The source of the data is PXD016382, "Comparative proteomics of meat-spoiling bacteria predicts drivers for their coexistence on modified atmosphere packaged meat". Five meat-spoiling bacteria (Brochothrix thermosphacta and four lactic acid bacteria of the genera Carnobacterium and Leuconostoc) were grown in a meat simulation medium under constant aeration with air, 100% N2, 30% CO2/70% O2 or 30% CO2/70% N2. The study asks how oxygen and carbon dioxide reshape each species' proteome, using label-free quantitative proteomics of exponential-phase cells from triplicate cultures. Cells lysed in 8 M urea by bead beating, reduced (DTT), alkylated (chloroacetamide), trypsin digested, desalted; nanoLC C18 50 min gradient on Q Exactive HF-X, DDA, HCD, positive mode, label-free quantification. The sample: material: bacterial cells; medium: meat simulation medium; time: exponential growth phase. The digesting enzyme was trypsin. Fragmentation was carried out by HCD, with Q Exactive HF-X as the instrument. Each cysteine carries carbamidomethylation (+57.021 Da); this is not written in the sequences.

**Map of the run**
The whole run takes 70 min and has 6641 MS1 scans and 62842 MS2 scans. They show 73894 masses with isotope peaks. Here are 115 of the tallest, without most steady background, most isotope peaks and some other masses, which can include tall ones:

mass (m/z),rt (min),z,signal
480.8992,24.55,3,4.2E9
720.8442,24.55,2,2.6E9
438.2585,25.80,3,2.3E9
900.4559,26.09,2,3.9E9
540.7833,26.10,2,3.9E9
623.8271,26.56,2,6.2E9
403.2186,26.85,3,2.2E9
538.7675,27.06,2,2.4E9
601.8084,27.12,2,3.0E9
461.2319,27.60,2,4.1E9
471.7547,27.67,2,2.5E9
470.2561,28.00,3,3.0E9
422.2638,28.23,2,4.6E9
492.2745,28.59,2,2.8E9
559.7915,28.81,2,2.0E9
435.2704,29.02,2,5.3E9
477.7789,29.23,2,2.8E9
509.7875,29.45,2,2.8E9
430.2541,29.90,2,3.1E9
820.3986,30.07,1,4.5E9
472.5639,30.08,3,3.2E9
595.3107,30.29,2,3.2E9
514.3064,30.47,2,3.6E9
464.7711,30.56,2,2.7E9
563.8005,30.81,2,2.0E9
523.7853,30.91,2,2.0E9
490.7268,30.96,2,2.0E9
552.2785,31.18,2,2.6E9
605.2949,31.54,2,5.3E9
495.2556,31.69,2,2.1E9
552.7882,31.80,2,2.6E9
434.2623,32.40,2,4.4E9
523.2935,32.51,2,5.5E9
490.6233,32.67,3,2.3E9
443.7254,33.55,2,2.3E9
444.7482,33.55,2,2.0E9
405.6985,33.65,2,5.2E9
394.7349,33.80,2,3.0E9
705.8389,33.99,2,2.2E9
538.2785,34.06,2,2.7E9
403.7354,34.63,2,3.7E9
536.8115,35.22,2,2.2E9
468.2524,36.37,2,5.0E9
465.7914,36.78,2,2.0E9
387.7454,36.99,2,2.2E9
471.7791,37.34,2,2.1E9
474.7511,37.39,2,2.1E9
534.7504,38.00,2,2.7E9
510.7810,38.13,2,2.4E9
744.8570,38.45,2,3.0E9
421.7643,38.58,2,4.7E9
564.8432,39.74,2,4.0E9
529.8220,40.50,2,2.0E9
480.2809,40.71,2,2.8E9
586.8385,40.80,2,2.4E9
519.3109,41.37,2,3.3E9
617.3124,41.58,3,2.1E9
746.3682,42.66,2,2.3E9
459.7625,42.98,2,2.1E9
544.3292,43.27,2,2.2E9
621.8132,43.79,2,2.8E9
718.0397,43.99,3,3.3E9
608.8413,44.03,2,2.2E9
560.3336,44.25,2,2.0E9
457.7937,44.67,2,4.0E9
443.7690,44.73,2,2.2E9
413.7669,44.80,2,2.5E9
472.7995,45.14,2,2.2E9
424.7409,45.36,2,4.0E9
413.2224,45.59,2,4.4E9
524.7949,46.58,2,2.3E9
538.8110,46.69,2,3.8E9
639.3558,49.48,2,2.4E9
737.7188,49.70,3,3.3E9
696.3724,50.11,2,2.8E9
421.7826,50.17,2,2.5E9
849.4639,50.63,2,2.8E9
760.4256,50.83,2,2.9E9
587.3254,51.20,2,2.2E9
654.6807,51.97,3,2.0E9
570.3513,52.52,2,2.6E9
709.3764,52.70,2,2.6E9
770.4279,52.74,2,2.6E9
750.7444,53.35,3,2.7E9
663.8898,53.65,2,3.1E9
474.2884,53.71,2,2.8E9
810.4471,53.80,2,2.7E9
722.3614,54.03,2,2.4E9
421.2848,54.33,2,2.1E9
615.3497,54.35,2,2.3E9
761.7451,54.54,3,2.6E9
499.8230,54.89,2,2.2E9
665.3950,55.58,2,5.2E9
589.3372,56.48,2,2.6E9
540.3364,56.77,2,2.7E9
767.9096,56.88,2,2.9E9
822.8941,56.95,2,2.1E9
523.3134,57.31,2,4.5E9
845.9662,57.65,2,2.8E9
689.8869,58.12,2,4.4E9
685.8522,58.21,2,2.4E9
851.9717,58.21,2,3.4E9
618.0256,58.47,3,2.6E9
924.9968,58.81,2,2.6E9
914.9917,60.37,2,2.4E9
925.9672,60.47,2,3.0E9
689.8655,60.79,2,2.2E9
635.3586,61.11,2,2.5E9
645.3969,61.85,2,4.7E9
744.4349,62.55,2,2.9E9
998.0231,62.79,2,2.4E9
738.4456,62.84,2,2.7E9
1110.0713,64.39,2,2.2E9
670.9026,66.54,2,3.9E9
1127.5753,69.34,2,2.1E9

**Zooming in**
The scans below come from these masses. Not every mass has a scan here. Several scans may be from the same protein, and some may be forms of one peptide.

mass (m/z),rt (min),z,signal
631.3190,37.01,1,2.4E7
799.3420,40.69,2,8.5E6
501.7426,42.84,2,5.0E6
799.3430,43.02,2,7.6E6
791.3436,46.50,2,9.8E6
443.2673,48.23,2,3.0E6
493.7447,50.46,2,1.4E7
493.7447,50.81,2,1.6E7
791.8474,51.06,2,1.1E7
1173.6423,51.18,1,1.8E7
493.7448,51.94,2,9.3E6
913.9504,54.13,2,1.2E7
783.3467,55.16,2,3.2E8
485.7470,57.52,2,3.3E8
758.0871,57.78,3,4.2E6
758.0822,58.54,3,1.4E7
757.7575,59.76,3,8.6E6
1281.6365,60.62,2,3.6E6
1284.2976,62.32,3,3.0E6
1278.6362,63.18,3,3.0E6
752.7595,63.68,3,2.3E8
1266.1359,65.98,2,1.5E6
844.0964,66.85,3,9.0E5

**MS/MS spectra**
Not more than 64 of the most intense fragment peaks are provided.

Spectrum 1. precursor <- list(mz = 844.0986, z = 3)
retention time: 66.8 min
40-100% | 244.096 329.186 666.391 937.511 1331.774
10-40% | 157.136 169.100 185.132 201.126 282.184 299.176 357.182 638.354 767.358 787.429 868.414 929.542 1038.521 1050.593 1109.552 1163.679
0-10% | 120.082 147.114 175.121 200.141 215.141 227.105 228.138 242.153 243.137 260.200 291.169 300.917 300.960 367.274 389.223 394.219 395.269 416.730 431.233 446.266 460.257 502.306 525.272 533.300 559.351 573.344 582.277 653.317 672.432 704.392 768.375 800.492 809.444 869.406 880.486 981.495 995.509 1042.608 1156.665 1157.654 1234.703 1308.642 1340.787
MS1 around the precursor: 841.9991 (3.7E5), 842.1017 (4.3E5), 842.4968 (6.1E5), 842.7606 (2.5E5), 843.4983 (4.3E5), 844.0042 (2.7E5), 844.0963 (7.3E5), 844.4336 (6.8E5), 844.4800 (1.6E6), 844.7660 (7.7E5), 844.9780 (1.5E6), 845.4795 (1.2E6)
Annotated peaks: y1 +R 175.121; y4 +EFM 582.277; y5 +A 653.317; y6 +N 767.358; y7 +T 868.414; y8 +I 981.495; y9 +G 1038.521; y10 +A 1109.552; y14²⁺ 768.375; b3 +AGL 242.153; b4 +F 389.223; b5 +L 502.306; b6 +A 573.344; b7 +M 704.392; b9 +QY 995.509; b12 +PSE 1308.642; Imm-F 120.082
Call: AGLFLAMQYPSEIAGITNAEFMR
Posterior probability: 99%
Source protein: Fe-S cluster assembly ATPase SufC (sufC, A0AAW9K147)
Looks chimeric with: GADIPALLGAYILEGSK/2 at m/z 844.48, with y1 147.114; b3 244.096; y3 291.169; b4 357.182; b6 525.272; y5 533.300; b7 638.354; y7 809.444; y8 880.486; y9 937.511; y10 1050.593; y11 1163.679; y13 1331.774

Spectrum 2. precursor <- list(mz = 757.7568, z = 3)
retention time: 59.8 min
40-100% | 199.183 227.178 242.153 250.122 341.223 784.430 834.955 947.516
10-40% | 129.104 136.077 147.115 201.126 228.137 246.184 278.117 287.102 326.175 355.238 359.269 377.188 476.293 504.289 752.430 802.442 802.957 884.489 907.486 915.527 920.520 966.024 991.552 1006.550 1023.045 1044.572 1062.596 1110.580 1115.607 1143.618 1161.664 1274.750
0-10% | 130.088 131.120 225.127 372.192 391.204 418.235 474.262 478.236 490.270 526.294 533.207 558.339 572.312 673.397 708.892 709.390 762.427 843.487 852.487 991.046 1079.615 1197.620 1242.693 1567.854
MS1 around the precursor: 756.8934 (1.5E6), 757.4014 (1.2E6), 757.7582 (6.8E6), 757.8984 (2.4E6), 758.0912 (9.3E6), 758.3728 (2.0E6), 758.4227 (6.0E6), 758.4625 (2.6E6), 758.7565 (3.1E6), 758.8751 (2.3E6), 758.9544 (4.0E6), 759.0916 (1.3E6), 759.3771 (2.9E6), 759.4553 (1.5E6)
Annotated peaks: y1 +K 147.115; y2 +V 246.184; y3 +I 359.269; y8 907.486; y9 +V 1006.550; y10 +H 1143.618; y10²⁺ 572.312; y11 +V 1242.693; y14 +PDI 1567.854; y14²⁺ 784.430; y15²⁺ +T 834.955; y16²⁺ +V 884.489; y17²⁺ +Y 966.024; y18²⁺ +N 1023.045; b2 +LL 227.178; b3 +N 341.223; b4 +Y 504.289; y1-H2O 129.104; y1-NH3 130.088; y8-CH4SO 843.487; y10-CH4SO 1079.615; y14-CH4SO²⁺ 752.430; y15-CH4SO²⁺ 802.957; y16-CH4SO²⁺ 852.487; y18-CH4SO²⁺ 991.046; a2 199.183; a4 476.293; int. VT 201.126; int. LN 228.137; int. NY-CO 250.122; int. NY 278.117; int. PDI 326.175; int. NYV 377.188; int. LNY 391.204; int. NYVT 478.236; int. LNYV 490.270; Imm-Y 136.077
Call: LLNYVTPDIVHVMM(ox)NGVIVK
Posterior probability: 55%
Not ruled out: LLNYVTPDIVHVM(ox)MNGVIVK (prob. 40%)
The doubt is over which residue is modified.
Source protein: Fe-S cluster assembly ATPase SufC (sufC, A0AAW9K147)

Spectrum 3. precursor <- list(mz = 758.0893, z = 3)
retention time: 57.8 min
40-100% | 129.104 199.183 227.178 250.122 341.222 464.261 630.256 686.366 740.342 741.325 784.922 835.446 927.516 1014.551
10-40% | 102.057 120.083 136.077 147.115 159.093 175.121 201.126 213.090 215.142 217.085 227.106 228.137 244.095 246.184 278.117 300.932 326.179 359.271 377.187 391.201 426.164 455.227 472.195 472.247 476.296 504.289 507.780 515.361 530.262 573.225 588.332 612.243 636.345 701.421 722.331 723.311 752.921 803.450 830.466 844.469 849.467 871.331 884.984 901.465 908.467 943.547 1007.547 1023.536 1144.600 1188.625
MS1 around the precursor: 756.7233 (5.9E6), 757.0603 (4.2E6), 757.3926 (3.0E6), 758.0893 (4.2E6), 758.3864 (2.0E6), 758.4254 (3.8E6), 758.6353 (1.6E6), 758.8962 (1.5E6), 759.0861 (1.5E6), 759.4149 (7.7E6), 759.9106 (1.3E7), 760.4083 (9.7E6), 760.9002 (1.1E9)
Annotated peaks: y1 +K 147.115; y2 +V 246.184; y3 +I 359.271; y5 +GV 515.361; y8 +MM(ox)N(deam) 908.467; y9 +V 1007.547; y10 +H 1144.600; y14²⁺ 784.922; y15²⁺ +T 835.446; y16²⁺ +V 884.984; y18²⁺ +NY 1023.536; b2 +LL 227.178; b3 +N 341.222; b4 +Y 504.289; y1-H2O 129.104; y8-CH4SO 844.469; y9-CH4SO 943.547; y14-CH4SO²⁺ 752.921; y15-CH4SO²⁺ 803.450; a2 199.183; a4 476.296; int. NYV 377.187; int. LNY 391.201; Imm-Y 136.077
Call: LLNYVTPDIVHVMM(ox)N(deam)GVIVK
Posterior probability: 60%
Not ruled out: LLNYVTPDIVHVM(ox)MN(deam)GVIVK (prob. 40%)
The doubt is over which residue is modified.
Source protein: Fe-S cluster assembly ATPase SufC (sufC, A0AAW9K147)

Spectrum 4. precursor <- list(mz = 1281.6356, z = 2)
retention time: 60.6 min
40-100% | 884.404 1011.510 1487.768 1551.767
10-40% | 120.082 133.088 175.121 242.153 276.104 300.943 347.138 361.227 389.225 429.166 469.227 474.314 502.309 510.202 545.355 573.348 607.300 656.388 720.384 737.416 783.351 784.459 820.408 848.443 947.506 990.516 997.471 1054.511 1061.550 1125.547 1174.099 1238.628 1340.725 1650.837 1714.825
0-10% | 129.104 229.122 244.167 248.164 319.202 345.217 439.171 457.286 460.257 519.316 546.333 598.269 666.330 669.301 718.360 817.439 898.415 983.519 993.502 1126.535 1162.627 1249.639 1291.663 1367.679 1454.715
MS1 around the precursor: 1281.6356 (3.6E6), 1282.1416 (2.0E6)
Against scan 1, this peptide measures about 31.98 Da heavier. Recurring here: scan 1's b3, b4, b5, b6 and y1.
Annotated peaks: y1 +R 175.121; y3 +FM(ox) 469.227; y4 +E 598.269; y6 +NA 783.351; y7 +T 884.404; y9 +GI 1054.511; y10 +A 1125.547; y11 +I 1238.628; y12 +E 1367.679; y13 +S 1454.715; y14 +P 1551.767; y15 +Y 1714.825; b3 +AGL 242.153; b4 +F 389.225; b5 +L 502.309; b6 +A 573.348; b7 +M(ox) 720.384; b8 +Q 848.443; b9 +Y 1011.510; y7-CH4SO 820.408; y9-CH4SO 990.516; y10-CH4SO 1061.550; y14-CH4SO 1487.768; y15-CH4SO 1650.837; b7-CH4SO 656.388; b9-CH4SO 947.506; b9-H2O 993.502; a4 361.227; a5 474.314; a6 545.355; a9 983.519; precursor-CH4SO²⁺ 1249.639; int. M(ox)Q 276.104; int. M(ox)QY 439.171; Imm-F 120.082
Call: AGLFLAM(ox)QYPSEIAGITNAEFM(ox)R
Posterior probability: 99%
Source protein: Fe-S cluster assembly ATPase SufC (sufC, A0AAW9K147)

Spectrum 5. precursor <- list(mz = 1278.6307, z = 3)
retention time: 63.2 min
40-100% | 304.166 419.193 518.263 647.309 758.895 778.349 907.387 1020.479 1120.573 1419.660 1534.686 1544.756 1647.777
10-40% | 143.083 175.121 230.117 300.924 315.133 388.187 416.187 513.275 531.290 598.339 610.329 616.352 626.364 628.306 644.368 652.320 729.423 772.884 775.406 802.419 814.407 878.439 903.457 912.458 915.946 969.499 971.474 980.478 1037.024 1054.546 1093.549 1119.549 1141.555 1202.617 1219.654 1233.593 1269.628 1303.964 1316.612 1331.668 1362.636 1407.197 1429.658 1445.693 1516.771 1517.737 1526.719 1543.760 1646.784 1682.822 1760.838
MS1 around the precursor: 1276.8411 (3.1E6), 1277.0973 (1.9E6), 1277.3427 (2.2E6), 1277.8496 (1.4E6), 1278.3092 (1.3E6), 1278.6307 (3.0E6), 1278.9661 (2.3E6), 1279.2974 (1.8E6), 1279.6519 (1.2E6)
Annotated peaks: y1 +R 175.121; y2 +E 304.166; y3 +D 419.193; y4 +V 518.263; y5 +E 647.309; y6 +M 778.349; y7 +E 907.387; y8 +L 1020.479; y9 +V 1119.549; y10 +N 1233.593; y11 +E 1362.636; y12 +G 1419.660; y13 +D 1534.686; y14 +L 1647.777; y15 +L 1760.838; b6 531.290; b7 +I 644.368; b8 +M 775.406; b10 +GH 969.499; b14 1445.693; b15 +V 1544.756; b15²⁺ 772.884; b18²⁺ +TQG 915.946; b19²⁺ +E 980.478; b20²⁺ +I 1037.024; b21²⁺ +L 1093.549; b27²⁺ 1407.197; b6-H2O 513.275; b7-H2O 626.364; b17-H2O²⁺ 878.439; b19-H2O²⁺ 971.474; a15 1516.771; int. AA 143.083; int. TQ 230.117; int. QGE 315.133
Call: STLSAAIMGHPSYEVTQGEILLDGENVLEMEVDER via the M+1 peak
Posterior probability: 90%
Source protein: Fe-S cluster assembly ATPase SufC (sufC, A0AAW9K147)

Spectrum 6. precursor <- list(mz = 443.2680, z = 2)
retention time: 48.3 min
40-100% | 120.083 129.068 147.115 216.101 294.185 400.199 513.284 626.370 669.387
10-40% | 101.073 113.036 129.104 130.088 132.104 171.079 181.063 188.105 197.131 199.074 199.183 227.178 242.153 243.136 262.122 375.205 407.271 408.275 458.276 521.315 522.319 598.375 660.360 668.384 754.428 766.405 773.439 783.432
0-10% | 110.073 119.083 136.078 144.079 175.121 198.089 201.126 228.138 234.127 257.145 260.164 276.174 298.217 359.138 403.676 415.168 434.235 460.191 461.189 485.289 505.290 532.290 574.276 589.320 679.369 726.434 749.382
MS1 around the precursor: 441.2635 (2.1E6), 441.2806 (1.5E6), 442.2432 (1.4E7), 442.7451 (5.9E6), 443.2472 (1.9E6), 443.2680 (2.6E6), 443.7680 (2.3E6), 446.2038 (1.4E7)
Annotated peaks: y1 +L 132.104; y2 +Q 260.164; b3 +RNE 400.199; b4 +I 513.284; b4²⁺ 257.145; b5 +L 626.370; b6 +Q 754.428; y2-H2O 242.153; y2-NH3 243.136; a4 485.289; a5 598.375; a6 726.434; Imm-Q 101.073
Call: RNEILQL
Posterior probability: 85%
Not ruled out: anything else (prob. 15%)
Source protein: Fe-S cluster assembly ATPase SufC (sufC, A0AAW9K147)

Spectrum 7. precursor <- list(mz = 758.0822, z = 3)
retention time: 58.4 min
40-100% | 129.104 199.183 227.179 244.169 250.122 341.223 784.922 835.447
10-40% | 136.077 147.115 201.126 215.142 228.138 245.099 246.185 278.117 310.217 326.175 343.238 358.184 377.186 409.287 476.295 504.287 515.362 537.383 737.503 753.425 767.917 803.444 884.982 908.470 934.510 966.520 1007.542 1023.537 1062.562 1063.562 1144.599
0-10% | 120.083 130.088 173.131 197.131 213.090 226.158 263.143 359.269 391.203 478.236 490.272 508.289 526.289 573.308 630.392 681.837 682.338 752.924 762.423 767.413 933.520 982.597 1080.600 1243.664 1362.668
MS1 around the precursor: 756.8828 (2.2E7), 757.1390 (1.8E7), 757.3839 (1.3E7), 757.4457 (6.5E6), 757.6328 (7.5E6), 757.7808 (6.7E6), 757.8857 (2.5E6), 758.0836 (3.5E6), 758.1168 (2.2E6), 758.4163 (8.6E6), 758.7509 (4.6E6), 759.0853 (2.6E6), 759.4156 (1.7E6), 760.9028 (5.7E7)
Annotated peaks: y1 +K 147.115; y2 +V 246.185; y3 +I 359.269; y5 +GV 515.362; y6 +N(deam) 630.392; y8 +MM(ox) 908.470; y9 +V 1007.542; y10 +H 1144.599; y11 +V 1243.664; y14²⁺ +PDI 784.922; y15²⁺ +T 835.447; y16²⁺ +V 884.982; y17²⁺ +Y 966.520; y18²⁺ +N 1023.537; b2 +LL 227.179; b3 +N 341.223; b4 +Y 504.287; b19²⁺ 1063.562; y1-H2O 129.104; y1-NH3 130.088; y10-CH4SO 1080.600; y14-CH4SO²⁺ 752.924; y15-CH4SO²⁺ 803.444; y17-CH4SO²⁺ 934.510; a2 199.183; a4 476.295; int. VT-CO 173.131; int. VT 201.126; int. PD 213.090; int. LN 228.138; int. NY-CO 250.122; int. YV 263.143; int. NY 278.117; int. PDI 326.175; int. NYV 377.186; int. LNY 391.203; int. NYVT 478.236; int. LNYV 490.272; Imm-Y 136.077
Call: LLNYVTPDIVHVMM(ox)N(deam)GVIVK
Posterior probability: 55%
Not ruled out: LLNYVTPDIVHVM(ox)MN(deam)GVIVK (prob. 45%)
The doubt is over which residue is modified.
Source protein: Fe-S cluster assembly ATPase SufC (sufC, A0AAW9K147)

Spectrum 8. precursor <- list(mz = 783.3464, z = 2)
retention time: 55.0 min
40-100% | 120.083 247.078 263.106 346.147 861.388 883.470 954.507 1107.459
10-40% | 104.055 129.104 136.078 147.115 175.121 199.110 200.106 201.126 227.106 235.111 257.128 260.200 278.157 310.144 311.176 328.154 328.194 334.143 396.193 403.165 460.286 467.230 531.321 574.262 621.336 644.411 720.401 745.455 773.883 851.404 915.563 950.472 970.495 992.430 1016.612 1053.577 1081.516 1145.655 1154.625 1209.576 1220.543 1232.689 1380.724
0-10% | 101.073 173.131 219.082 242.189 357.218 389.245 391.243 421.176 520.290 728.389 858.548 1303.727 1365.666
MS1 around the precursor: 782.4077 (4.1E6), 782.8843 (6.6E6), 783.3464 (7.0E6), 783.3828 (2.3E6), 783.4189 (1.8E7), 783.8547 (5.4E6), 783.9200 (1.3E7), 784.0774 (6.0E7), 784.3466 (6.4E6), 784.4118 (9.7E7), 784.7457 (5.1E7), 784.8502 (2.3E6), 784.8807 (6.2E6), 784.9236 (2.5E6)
Annotated peaks: y1 +R 175.121; y7 861.388; y8 +M 992.430; y9 +D 1107.459; y10 +L 1220.543; b2 +MD 247.078; b3 +V 346.147; b5 +LD 574.262; a2 219.082; Imm-M 104.055
Call: MDVLDMPEEMAER
Posterior probability: 99%
Source protein: Fe-S cluster assembly ATPase SufC (sufC, A0AAW9K147)
Looks chimeric with: FDASETGITLAAELK/2 at m/z 783.41, with y1 147.115; y2 260.200; b2 263.106; b3 334.143; y3 389.245; b4 421.176; y4 460.286; y5 531.321; y6 644.411; y7 745.455; y9 915.563; y10 1016.612; y11 1145.655; y12 1232.689; y13 1303.727

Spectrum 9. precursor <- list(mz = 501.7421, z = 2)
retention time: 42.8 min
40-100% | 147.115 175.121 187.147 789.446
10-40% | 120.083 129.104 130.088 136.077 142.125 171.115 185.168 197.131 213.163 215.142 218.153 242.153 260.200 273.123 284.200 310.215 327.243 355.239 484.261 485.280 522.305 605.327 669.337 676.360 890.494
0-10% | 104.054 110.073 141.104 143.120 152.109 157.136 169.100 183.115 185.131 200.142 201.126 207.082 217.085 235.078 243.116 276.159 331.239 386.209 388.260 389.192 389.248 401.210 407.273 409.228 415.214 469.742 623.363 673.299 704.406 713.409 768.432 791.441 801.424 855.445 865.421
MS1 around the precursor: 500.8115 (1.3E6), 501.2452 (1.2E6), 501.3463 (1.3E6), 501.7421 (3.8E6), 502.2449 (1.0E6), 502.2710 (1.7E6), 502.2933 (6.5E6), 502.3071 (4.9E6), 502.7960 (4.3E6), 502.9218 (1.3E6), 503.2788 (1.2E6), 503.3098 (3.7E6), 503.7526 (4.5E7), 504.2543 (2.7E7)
Annotated peaks: y1 +K 147.115; y2 +I 260.200; y3 +F 407.273; y4 +D 522.305; y5 +M(ox) 669.337; y7 +SV 855.445; b2 +M(ox)S 235.078; y1-H2O 129.104; y1-NH3 130.088; y6-CH4SO 704.406; y7-CH4SO 791.441; a2 207.082; precursor-CH4SO²⁺ 469.742; Imm-M 104.054; Imm-F 120.083
Call: M(ox)SVM(ox)DFIK
Posterior probability: 99%
Source protein: Fe-S cluster assembly ATPase SufC (sufC, A0AAW9K147)
Looks chimeric with: LTLASEIEK/2 at m/z 502.29, with b2 215.142; y2 276.159; y3 389.248; y5 605.327; y6 676.360; y7 789.446; y8 890.494

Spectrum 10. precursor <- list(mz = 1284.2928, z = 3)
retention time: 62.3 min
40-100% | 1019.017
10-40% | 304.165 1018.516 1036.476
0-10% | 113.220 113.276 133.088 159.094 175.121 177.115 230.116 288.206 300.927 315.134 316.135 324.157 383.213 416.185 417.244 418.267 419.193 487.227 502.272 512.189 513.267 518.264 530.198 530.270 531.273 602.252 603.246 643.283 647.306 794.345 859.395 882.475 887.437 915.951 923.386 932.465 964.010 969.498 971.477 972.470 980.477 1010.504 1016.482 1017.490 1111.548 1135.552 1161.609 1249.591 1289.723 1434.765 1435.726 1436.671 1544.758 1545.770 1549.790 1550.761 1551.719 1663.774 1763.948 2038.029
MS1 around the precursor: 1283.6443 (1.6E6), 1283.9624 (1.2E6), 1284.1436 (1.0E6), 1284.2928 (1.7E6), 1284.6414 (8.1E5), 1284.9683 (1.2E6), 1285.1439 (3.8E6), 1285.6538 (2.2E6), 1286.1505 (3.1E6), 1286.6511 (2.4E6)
Annotated peaks: y1 +R 175.121; y2 +E 304.165; y3 +D 419.193; y4 +V 518.264; y5 +E 647.306; y5²⁺ 324.157; y6 +M(ox) 794.345; y7 +E 923.386; y8 +L 1036.476; y9 +V 1135.552; y10 +N 1249.591; y14 1663.774; b10 969.498; b15 1544.758; b17²⁺ +TQ 887.437; b18²⁺ +G 915.951; b19²⁺ +E 980.477; y7-CH4SO 859.395; y8-CH4SO 972.470; b6-H2O 513.267; b19-H2O²⁺ 971.477; int. SAA 230.116; int. QGE 315.134; int. TQGE 416.185; b15 13C 1545.770
Call: STLSAAIMGHPSYEVTQGEILLDGENVLEM(ox)EVDER via the M+2 peak
Posterior probability: 95%
Source protein: Fe-S cluster assembly ATPase SufC (sufC, A0AAW9K147)

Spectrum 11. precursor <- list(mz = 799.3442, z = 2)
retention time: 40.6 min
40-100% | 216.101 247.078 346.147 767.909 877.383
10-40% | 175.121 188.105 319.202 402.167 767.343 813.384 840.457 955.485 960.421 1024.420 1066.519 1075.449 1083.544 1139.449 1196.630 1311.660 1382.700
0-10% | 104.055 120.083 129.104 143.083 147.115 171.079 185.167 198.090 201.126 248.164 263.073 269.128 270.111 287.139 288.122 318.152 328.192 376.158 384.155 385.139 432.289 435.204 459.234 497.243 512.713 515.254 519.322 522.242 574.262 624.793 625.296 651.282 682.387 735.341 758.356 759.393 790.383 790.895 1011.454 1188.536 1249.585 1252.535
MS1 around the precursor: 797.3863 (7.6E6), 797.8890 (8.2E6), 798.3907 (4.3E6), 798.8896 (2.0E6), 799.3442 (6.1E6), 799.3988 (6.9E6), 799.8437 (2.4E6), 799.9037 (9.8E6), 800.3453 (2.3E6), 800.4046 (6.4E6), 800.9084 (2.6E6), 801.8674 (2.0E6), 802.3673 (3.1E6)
Against scan 8, this peptide measures about 32.00 Da heavier. Shared peaks include that scan's b2, b3, b5 and y1. Moved by the same mass: that scan's y8 to 1024.420, y9 to 1139.449, y10 to 1252.535.
Annotated peaks: y1 +R 175.121; y4 +M(ox)AE 522.242; y5 +E 651.282; y7 +PE 877.383; y8 +M(ox) 1024.420; y8²⁺ 512.713; y9 +D 1139.449; y10 +L 1252.535; b2 +MD 247.078; b3 +V 346.147; b4 +L 459.234; b5 +D 574.262; y2-NH3 287.139; y7-CH4SO 813.384; y8-CH4SO 960.421; y9-CH4SO 1075.449; y10-CH4SO 1188.536; a3 318.152; precursor-CH4SO²⁺ 767.343; int. DVL 328.192; int. LDM(ox) 376.158; Imm-M 104.055
Call: MDVLDM(ox)PEEM(ox)AER
Posterior probability: 99%
Source protein: Fe-S cluster assembly ATPase SufC (sufC, A0AAW9K147)

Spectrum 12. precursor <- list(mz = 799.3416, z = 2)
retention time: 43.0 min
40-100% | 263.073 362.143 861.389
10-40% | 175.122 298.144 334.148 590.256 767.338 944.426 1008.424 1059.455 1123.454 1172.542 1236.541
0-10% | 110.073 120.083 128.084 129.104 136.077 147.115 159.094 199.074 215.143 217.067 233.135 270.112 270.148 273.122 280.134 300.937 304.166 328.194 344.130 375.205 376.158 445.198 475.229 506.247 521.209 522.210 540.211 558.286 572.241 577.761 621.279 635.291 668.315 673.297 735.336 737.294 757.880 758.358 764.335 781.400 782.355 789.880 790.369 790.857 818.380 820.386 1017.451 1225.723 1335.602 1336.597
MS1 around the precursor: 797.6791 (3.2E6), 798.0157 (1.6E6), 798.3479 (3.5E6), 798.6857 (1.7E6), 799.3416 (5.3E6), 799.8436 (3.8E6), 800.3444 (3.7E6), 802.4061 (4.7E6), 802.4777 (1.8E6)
Annotated peaks: y1 +R 175.122; y2 +E 304.166; y3 +A 375.205; y4 +M 506.247; y5 +E 635.291; y6 +E 764.335; y7 +P 861.389; y8 +M(ox) 1008.424; y9 +D 1123.454; y10 +L 1236.541; y11 +V 1335.602; y11²⁺ 668.315; b2 +M(ox)D 263.073; b3 +V 362.143; b4 +L 475.229; b5 +D 590.256; b6 +M(ox) 737.294; y8-CH4SO 944.426; y9-CH4SO 1059.455; y10-CH4SO 1172.542; b2-CH4SO 199.074; b3-CH4SO 298.144; b3-H2O 344.130; b5-H2O 572.241; b6-CH4SO 673.297; a3 334.148; precursor-CH4SO²⁺ 767.338; int. LDM(ox) 376.158; y11 13C 1336.597
Call: M(ox)DVLDM(ox)PEEMAER
Posterior probability: 99%
Source protein: Fe-S cluster assembly ATPase SufC (sufC, A0AAW9K147)

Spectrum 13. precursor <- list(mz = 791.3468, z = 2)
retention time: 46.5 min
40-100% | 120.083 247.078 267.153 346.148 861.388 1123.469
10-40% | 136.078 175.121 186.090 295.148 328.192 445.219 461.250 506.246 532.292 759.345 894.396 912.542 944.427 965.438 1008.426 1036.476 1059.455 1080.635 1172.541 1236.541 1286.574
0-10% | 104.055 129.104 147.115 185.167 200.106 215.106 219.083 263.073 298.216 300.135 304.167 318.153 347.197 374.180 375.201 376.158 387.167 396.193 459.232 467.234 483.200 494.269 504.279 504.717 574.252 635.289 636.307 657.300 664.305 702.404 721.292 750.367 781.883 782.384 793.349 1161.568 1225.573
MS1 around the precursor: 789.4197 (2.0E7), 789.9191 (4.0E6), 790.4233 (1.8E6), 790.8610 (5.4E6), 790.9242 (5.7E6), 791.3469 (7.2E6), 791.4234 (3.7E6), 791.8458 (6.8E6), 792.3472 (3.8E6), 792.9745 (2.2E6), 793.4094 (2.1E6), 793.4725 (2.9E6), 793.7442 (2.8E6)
Relative to scan 12, the neutral mass is about 15.99 Da lighter. Shared peaks include scan 12's y1, y2, y3, y4, y5, y7, y8 and y10. Shifted by that mass: that scan's b2 to 247.078, b3 to 346.148, b4 to 459.232.
Annotated peaks: y1 +R 175.121; y2 +E 304.167; y3 +A 375.201; y4 +M 506.246; y5 +E 635.289; y7 +PE 861.388; y8 +M(ox) 1008.426; y8²⁺ 504.717; y10 +LD 1236.541; b2 +MD 247.078; b3 +V 346.148; b4 +L 459.232; y8-CH4SO 944.427; y9-CH4SO 1059.455; y10-CH4SO 1172.541; b6-CH4SO 657.300; a2 219.083; a3 318.153; precursor-CH4SO²⁺ 759.345; int. DVL 328.192; int. LDM(ox) 376.158; Imm-M 104.055
Call: MDVLDM(ox)PEEMAER
Posterior probability: 99%
Source protein: Fe-S cluster assembly ATPase SufC (sufC, A0AAW9K147)
Looks chimeric with: ANNSNPAPIGIAWQK/2 at m/z 790.92, with y1 147.115; b2 186.090; b3 300.135; b4 387.167; y4 532.292; y6 702.404; y8 912.542; y10 1080.635

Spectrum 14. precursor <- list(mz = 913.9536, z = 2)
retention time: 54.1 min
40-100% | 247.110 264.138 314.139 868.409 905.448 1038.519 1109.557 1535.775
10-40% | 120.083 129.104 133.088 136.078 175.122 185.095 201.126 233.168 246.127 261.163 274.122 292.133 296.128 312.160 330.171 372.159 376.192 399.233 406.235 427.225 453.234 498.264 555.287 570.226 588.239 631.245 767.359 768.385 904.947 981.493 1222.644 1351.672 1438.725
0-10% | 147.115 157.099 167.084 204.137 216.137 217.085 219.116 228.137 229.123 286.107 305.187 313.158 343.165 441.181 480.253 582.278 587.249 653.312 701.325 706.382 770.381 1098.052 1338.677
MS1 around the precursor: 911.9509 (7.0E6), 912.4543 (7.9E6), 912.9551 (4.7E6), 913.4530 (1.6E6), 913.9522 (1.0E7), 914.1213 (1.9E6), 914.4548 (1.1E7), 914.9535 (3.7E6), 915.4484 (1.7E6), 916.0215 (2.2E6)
Against scan 1, this peptide measures about 703.38 Da lighter. Shared peaks include that scan's y4, y5, y6, y7, y8, y9, y10 and y14²⁺. Moved by the same mass: that scan's b9 to 292.133 (b2 here).
Annotated peaks: y1 +R 175.122; y3 +FM 453.234; y4 +E 582.278; y5 +A 653.312; y6 +N 767.359; y7 +T 868.409; y8 +I 981.493; y9 +G 1038.519; y10 +A 1109.557; y10²⁺ 555.287; y11 +I 1222.644; y13 +SE 1438.725; y14 +P 1535.775; y14²⁺ 768.385; b2 +QY 292.133; b2-H2O 274.122; b3-NH3 372.159; b5-H2O 587.249; b5-NH3 588.239; b6-NH3 701.325; a2 264.138; precursor-H2O²⁺ 904.947; precursor-NH3²⁺ 905.448; int. PS-CO 157.099; int. PS-H2O 167.084; int. PS 185.095; int. SE 217.085; int. PSE-H2O 296.128; int. SEI-H2O 312.160; int. PSE 314.139; int. SEI 330.171; int. PSEI 427.225; int. PSEIA 498.264; Imm-F 120.083; Imm-Y 136.078
Call: QYPSEIAGITNAEFMR
Posterior probability: 99%
Source protein: Fe-S cluster assembly ATPase SufC (sufC, A0AAW9K147)

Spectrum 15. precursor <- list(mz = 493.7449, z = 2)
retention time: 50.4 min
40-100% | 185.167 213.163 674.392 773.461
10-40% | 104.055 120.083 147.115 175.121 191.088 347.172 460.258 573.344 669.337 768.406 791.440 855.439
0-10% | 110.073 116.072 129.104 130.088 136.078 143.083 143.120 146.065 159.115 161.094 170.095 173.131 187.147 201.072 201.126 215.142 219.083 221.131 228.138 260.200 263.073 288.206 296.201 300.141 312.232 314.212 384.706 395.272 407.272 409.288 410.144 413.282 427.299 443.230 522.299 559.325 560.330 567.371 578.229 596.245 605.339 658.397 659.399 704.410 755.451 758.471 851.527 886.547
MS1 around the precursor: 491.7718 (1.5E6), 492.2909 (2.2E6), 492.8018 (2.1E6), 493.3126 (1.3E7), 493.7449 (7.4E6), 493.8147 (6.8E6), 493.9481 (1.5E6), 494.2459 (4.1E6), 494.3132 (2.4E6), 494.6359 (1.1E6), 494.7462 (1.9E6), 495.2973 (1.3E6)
Relative to scan 9, the neutral mass is about 15.99 Da lighter. Recurring here: scan 9's y1, y2, y3, y4, y5 and y7. Shifted by that mass: scan 9's b2 to 219.083.
Annotated peaks: y1 +K 147.115; y2 +I 260.200; y3 +F 407.272; y4 +D 522.299; y5 +M(ox) 669.337; y6 +V 768.406; y6²⁺ 384.706; y7 +S 855.439; b2 +MS 219.083; y1-H2O 129.104; y1-NH3 130.088; y5-CH4SO 605.339; y6-CH4SO 704.410; y7-CH4SO 791.440; b2-H2O 201.072; b3-H2O 300.141; a2 191.088; int. M(ox)DF 410.144; Imm-M 104.055; Imm-F 120.083
Call: MSVM(ox)DFIK
Posterior probability: 99%
Source protein: Fe-S cluster assembly ATPase SufC (sufC, A0AAW9K147)
Looks chimeric with: VIVTLLGDR/2 at m/z 493.31, with y1 175.121; b2 213.163; b3 312.232; y3 347.172; b4 413.282; y4 460.258; y5 573.344; y6 674.392; y7 773.461; y8 886.547

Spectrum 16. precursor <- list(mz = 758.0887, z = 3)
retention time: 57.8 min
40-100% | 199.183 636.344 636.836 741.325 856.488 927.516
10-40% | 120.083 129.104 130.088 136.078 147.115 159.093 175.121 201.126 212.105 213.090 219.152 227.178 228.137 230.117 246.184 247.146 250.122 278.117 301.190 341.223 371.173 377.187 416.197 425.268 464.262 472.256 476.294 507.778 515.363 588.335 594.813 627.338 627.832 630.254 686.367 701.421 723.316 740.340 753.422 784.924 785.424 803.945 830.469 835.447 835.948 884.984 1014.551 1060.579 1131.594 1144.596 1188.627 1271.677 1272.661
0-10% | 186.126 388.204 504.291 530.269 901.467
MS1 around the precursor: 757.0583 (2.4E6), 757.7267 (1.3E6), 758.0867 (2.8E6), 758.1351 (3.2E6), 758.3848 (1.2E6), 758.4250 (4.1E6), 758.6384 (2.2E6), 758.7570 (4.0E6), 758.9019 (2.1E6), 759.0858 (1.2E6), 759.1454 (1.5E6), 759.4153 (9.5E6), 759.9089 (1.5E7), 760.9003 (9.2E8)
Annotated peaks: y1 +K 147.115; y2 +V 246.184; y5 +GVI 515.363; y10 1144.596; y14²⁺ 784.924; y15²⁺ +T 835.447; y16²⁺ +V 884.984; b2 +LL 227.178; b3 +N 341.223; b4 +Y 504.291; y1-H2O 129.104; y1-NH3 130.088; a2 199.183; a4 476.294; int. NYV 377.187; Imm-Y 136.078; y14²⁺ 13C 785.424; y15²⁺ 13C 835.948
Call: LLNYVTPDIVHVM(ox)MN(deam)GVIVK
Posterior probability: 45%
Not ruled out: LLNYVTPDIVHVMM(ox)N(deam)GVIVK (prob. 35%); anything else (prob. 20%)
The doubt is over which residue is modified.
Source protein: Fe-S cluster assembly ATPase SufC (sufC, A0AAW9K147)

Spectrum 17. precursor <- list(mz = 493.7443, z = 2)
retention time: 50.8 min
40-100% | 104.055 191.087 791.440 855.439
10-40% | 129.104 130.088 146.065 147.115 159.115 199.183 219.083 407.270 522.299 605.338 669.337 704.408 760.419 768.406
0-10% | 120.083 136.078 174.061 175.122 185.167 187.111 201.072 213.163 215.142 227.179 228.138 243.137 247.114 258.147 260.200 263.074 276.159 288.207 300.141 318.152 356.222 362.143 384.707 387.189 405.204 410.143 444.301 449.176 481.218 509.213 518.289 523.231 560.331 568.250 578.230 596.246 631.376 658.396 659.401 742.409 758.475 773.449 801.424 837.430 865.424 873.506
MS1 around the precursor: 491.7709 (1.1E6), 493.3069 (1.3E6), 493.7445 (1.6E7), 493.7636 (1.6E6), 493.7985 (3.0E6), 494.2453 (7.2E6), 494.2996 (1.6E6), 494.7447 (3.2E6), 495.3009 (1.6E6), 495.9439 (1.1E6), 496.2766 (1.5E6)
The same precursor as scan 15 and at about the same time. The peaks in common include that scan's y1, y2, y3, y4, y5, y6, y6²⁺ and y7.
Annotated peaks: y1 +K 147.115; y2 +I 260.200; y3 +F 407.270; y4 +D 522.299; y5 +M(ox) 669.337; y6 +V 768.406; y6²⁺ 384.707; y7 +S 855.439; b2 +MS 219.083; b3 +V 318.152; y1-H2O 129.104; y1-NH3 130.088; y5-CH4SO 605.338; y6-CH4SO 704.408; y7-CH4SO 791.440; y7-H2O 837.430; b2-H2O 201.072; b3-H2O 300.141; a2 191.087; int. SV-CO 159.115; int. SV 187.111; int. VM(ox) 247.114; int. M(ox)D 263.074; int. VM(ox)D 362.143; int. M(ox)DF 410.143; int. SVM(ox)D 449.176; int. VM(ox)DF 509.213; int. M(ox)DFI 523.231; Imm-M 104.055; Imm-F 120.083
Call: MSVM(ox)DFIK
Posterior probability: 99%
Source protein: Fe-S cluster assembly ATPase SufC (sufC, A0AAW9K147)
Looks chimeric with: ILELLEEK/2 at m/z 493.80, with b2 227.179; y2 276.159; b3 356.222; y3 405.204; y4 518.289; y5 631.376; y6 760.419; y7 873.506

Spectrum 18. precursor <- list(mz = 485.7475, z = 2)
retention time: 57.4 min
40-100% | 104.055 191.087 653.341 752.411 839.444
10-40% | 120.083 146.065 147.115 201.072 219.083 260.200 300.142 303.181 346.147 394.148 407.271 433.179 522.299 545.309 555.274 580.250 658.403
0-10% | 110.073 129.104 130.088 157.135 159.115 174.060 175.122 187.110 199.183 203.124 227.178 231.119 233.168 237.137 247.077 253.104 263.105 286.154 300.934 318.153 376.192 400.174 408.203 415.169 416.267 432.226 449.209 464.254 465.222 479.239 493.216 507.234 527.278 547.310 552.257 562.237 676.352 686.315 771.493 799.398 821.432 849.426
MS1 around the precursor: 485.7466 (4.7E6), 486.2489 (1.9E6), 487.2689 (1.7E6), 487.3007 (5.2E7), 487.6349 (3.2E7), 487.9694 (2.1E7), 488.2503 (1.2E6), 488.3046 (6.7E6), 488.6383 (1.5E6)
Compared with scan 17, this peptide measures about 15.99 Da lighter. Shared peaks include scan 17's b2, b3, y1, y2, y3 and y4. Moved by the same mass: scan 17's y5 to 653.341, y6 to 752.411, y7 to 839.444.
Annotated peaks: y1 +K 147.115; y2 +I 260.200; y3 +F 407.271; y4 +D 522.299; y5 +M 653.341; y6 +V 752.411; y7 +S 839.444; b2 +MS 219.083; b3 +V 318.153; y1-H2O 129.104; y1-NH3 130.088; y7-H2O 821.432; b2-H2O 201.072; b3-H2O 300.142; a2 191.087; int. SV-CO 159.115; int. SV 187.110; int. VM-CO 203.124; int. VM 231.119; int. MD 247.077; int. DF 263.105; int. VMD 346.147; int. DFI 376.192; int. MDF 394.148; int. SVMD 433.179; int. VMDF 493.216; int. MDFI 507.234; Imm-M 104.055; Imm-F 120.083
Call: MSVMDFIK
Posterior probability: 99%
Source protein: Fe-S cluster assembly ATPase SufC (sufC, A0AAW9K147)
Looks chimeric with: HGVNFMILLEQR/3 at m/z 486.27, with y1 175.122; y2 303.181; b4 408.203; y3 432.226; y4 545.309; b5 555.274; b6 686.315; b7 799.398

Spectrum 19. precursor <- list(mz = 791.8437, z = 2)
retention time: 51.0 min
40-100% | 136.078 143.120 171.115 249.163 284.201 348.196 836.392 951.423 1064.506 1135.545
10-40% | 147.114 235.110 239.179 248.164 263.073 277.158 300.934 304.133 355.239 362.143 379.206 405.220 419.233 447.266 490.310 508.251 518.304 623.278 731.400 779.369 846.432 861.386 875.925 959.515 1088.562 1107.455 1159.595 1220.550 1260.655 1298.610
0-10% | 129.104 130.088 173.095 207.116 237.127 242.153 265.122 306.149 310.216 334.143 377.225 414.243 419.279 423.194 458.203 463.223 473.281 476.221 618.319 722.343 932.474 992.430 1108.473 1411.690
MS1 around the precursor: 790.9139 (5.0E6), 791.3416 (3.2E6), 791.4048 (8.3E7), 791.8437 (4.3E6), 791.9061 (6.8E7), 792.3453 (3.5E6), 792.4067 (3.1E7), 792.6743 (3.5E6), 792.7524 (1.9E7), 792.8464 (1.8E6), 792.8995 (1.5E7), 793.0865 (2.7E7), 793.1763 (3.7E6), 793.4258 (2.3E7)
Annotated peaks: y7 861.386; y8 +M 992.430; y9 +D 1107.455; y10 +L 1220.550; b2 +M(ox)D 263.073; b3 +V 362.143; a3 334.143
Call: M(ox)DVLDMPEEMAER via the M+1 peak
Posterior probability: 65%
Not ruled out: anything else (prob. 35%)
Source protein: Fe-S cluster assembly ATPase SufC (sufC, A0AAW9K147), if the peptide is right

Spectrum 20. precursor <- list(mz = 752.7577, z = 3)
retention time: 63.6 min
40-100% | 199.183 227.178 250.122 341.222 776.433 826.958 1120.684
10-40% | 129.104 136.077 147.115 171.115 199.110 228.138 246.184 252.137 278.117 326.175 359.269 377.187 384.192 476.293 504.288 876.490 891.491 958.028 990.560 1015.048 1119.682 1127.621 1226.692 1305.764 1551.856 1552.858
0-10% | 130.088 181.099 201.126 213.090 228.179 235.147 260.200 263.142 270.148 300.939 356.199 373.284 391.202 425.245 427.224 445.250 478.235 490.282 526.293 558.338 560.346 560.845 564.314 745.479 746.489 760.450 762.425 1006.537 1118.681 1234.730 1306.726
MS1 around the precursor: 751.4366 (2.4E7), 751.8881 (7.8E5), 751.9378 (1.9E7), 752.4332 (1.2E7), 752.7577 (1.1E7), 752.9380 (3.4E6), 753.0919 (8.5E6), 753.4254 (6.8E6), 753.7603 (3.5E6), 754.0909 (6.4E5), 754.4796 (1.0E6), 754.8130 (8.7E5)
Annotated peaks: y1 +K 147.115; y2 +V 246.184; y3 +I 359.269; y7 760.450; y8 +M 891.491; y9 +V 990.560; y10 +H 1127.621; y10²⁺ 564.314; y11 +V 1226.692; y14 +PDI 1551.856; y14²⁺ 776.433; y15²⁺ +T 826.958; y16²⁺ +V 876.490; y17²⁺ +Y 958.028; y18²⁺ +N 1015.048; b2 +LL 227.178; b3 +N 341.222; b4 +Y 504.288; y1-H2O 129.104; y1-NH3 130.088; y18-NH3²⁺ 1006.537; a2 199.183; a4 476.293; int. TP-CO 171.115; int. TP-H2O 181.099; int. TP 199.110; int. VT 201.126; int. PD 213.090; int. LN 228.138; int. YV-CO 235.147; int. NY-CO 250.122; int. YV 263.142; int. NY 278.117; int. PDI 326.175; int. NYV 377.187; int. LNY 391.202; int. PDIV 425.245; int. TPDI 427.224; int. NYVT 478.235; Imm-Y 136.077; b2 13C 228.179; y14 13C 1552.858
Call: LLNYVTPDIVHVMMNGVIVK via the M+1 peak
Posterior probability: 99%
Source protein: Fe-S cluster assembly ATPase SufC (sufC, A0AAW9K147)

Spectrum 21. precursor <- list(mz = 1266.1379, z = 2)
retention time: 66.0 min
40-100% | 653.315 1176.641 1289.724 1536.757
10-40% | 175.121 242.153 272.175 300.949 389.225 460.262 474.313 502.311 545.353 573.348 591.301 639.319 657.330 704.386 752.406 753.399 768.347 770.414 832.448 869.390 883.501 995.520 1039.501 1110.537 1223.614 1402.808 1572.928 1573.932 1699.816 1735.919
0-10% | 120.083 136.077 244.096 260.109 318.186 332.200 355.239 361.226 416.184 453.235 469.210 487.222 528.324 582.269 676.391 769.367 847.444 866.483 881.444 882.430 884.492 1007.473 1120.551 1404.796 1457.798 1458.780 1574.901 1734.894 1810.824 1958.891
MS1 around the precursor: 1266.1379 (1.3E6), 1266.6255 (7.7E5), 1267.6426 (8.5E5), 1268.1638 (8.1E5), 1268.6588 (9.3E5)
Against scan 1, the neutral mass is about 0.99 Da heavier. Recurring here: scan 1's b4, b5, b6, b7, b9, y1, y4 and y5. Shifted by that mass: scan 1's y6 to 768.347, y7 to 869.390, y9 to 1039.501, y10 to 1110.537.
Annotated peaks: y1 +R 175.121; y3 +FM 453.235; y4 +E 582.269; y5 +A 653.315; y6 +N(deam) 768.347; y7 +T 869.390; y9 +GI 1039.501; y10 +A 1110.537; y11 +I 1223.614; y14 +PSE 1536.757; y15 +Y 1699.816; y17 +MQ 1958.891; b3 +AGL 242.153; b4 +F 389.225; b5 +L 502.311; b6 +A 573.348; b7 +M 704.386; b8 +Q 832.448; b9 +Y 995.520; y16-NH3 1810.824; a4 361.226; a5 474.313; a6 545.353; a7 676.391; int. MQ 260.109; int. GLF 318.186; int. FLA 332.200; int. IAGI 355.239; Imm-F 120.083; Imm-Y 136.077
Call: AGLFLAMQYPSEIAGITN(deam)AEFMR
Posterior probability: 99%
Source protein: Fe-S cluster assembly ATPase SufC (sufC, A0AAW9K147)

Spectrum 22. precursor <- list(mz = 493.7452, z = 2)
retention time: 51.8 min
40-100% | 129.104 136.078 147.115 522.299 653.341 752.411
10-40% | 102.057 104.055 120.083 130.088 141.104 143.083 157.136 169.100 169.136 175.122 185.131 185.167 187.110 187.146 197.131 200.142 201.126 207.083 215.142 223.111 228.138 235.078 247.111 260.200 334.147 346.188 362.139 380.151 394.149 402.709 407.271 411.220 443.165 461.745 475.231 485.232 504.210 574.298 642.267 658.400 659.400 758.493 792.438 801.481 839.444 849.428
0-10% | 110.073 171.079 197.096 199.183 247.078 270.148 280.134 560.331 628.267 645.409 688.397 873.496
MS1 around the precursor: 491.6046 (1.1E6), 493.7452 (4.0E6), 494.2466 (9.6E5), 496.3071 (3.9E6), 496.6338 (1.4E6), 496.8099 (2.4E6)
Same precursor as scan 15. A modification may sit on another residue here, which would move the fragments between the two sites. Shared peaks include scan 15's y1, y2, y3 and y4.
Annotated peaks: y1 +K 147.115; y2 +I 260.200; y3 +F 407.271; y4 +D 522.299; y5 +M 653.341; y6 +V 752.411; y7 +S 839.444; b2 +M(ox)S 235.078; b3 +V 334.147; y1-H2O 129.104; y1-NH3 130.088; y7-H2O²⁺ 411.220; b2-CH4SO 171.079; b3-CH4SO 270.148; a2 207.083; precursor-CH4SO²⁺ 461.745; precursor-NH3²⁺ 485.232; int. SV-H2O 169.100; int. SV 187.110; int. MD 247.078; int. MDF 394.149; Imm-M 104.055; Imm-F 120.083
Call: M(ox)SVMDFIK
Posterior probability: 99%
Source protein: Fe-S cluster assembly ATPase SufC (sufC, A0AAW9K147)

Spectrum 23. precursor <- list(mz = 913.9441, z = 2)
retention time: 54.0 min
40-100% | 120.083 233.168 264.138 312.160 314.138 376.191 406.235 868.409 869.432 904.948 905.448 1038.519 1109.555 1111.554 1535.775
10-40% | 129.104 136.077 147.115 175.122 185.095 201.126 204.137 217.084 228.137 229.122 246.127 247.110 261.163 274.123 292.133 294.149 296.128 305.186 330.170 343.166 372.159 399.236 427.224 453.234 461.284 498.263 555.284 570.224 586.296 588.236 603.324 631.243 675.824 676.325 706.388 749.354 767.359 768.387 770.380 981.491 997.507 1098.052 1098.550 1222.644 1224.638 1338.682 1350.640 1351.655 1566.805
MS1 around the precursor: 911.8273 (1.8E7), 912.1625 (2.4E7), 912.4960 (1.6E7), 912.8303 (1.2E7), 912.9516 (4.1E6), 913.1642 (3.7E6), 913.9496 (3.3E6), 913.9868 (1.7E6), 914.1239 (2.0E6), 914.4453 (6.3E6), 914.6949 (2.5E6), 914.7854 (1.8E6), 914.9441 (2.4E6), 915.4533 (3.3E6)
Same precursor as scan 14 and at about the same time. Shared peaks include that scan's y7, y8, y9, y10, y10²⁺, y11, y14 and y14²⁺.
Annotated peaks: y1 +R 175.122; y3 +FM 453.234; y6 +NAE 767.359; y7 +T 868.409; y8 +I 981.491; y9 +G 1038.519; y10 +A 1109.555; y10²⁺ 555.284; y11 +I 1222.644; y14 +PSE 1535.775; y14²⁺ 768.387; b2 +QY 292.133; y6-H2O 749.354; b2-H2O 274.123; b3-NH3 372.159; b5-NH3 588.236; a2 264.138; precursor-H2O²⁺ 904.948; precursor-NH3²⁺ 905.448; int. PS 185.095; int. SE 217.084; int. PSE-H2O 296.128; int. SEI-H2O 312.160; int. PSE 314.138; int. SEI 330.170; int. PSEI 427.224; int. PSEIA 498.263; Imm-F 120.083; Imm-Y 136.077
Call: QYPSEIAGITNAEFMR
Posterior probability: 90%
Source protein: Fe-S cluster assembly ATPase SufC (sufC, A0AAW9K147)

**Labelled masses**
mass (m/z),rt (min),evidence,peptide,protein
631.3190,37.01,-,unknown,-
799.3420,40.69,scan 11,MDVLDM(ox)PEEM(ox)AER,sufC
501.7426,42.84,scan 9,M(ox)SVM(ox)DFIK,sufC
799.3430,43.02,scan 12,M(ox)DVLDM(ox)PEEMAER,sufC
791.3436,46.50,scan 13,MDVLDM(ox)PEEMAER,sufC
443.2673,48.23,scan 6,RNEILQL,sufC
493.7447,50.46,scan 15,MSVM(ox)DFIK,sufC
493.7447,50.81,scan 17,MSVM(ox)DFIK,sufC
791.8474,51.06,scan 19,M(ox)DVLDMPEEMAER via the M+1 peak (uncertain),"sufC, if the peptide is right"
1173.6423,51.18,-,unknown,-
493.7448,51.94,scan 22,M(ox)SVMDFIK,sufC
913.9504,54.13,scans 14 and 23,QYPSEIAGITNAEFMR,sufC
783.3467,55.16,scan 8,MDVLDMPEEMAER,sufC
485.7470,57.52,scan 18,MSVMDFIK,sufC
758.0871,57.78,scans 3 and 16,LLNYVTPDIVHVMM(ox)N(deam)GVIVK (site uncertain),sufC
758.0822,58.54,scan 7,LLNYVTPDIVHVMM(ox)N(deam)GVIVK (site uncertain),sufC
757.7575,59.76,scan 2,LLNYVTPDIVHVMM(ox)NGVIVK (site uncertain),sufC
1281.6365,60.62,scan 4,AGLFLAM(ox)QYPSEIAGITNAEFM(ox)R,sufC
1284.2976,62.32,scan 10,STLSAAIMGHPSYEVTQGEILLDGENVLEM(ox)EVDER via the M+2 peak,sufC
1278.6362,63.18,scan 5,STLSAAIMGHPSYEVTQGEILLDGENVLEMEVDER via the M+1 peak,sufC
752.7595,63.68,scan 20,LLNYVTPDIVHVMMNGVIVK via the M+1 peak,sufC
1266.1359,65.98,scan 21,AGLFLAMQYPSEIAGITN(deam)AEFMR,sufC
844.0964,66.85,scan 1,AGLFLAMQYPSEIAGITNAEFMR,sufC

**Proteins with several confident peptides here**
- Scans 1, 2, 3, 4, 5, 6, 7, 8, 9, 10, 11, 12, 13, 14, 15, 16, 17, 18, 20, 21, 22 and 23: 7 peptides of Fe-S cluster assembly ATPase SufC (sufC, A0AAW9K147). These scans cover residues 43-77, 80-102, 115-122, 128-140, 153-159 and 207-226 of its 257 residues. Scan 19 may belong here too.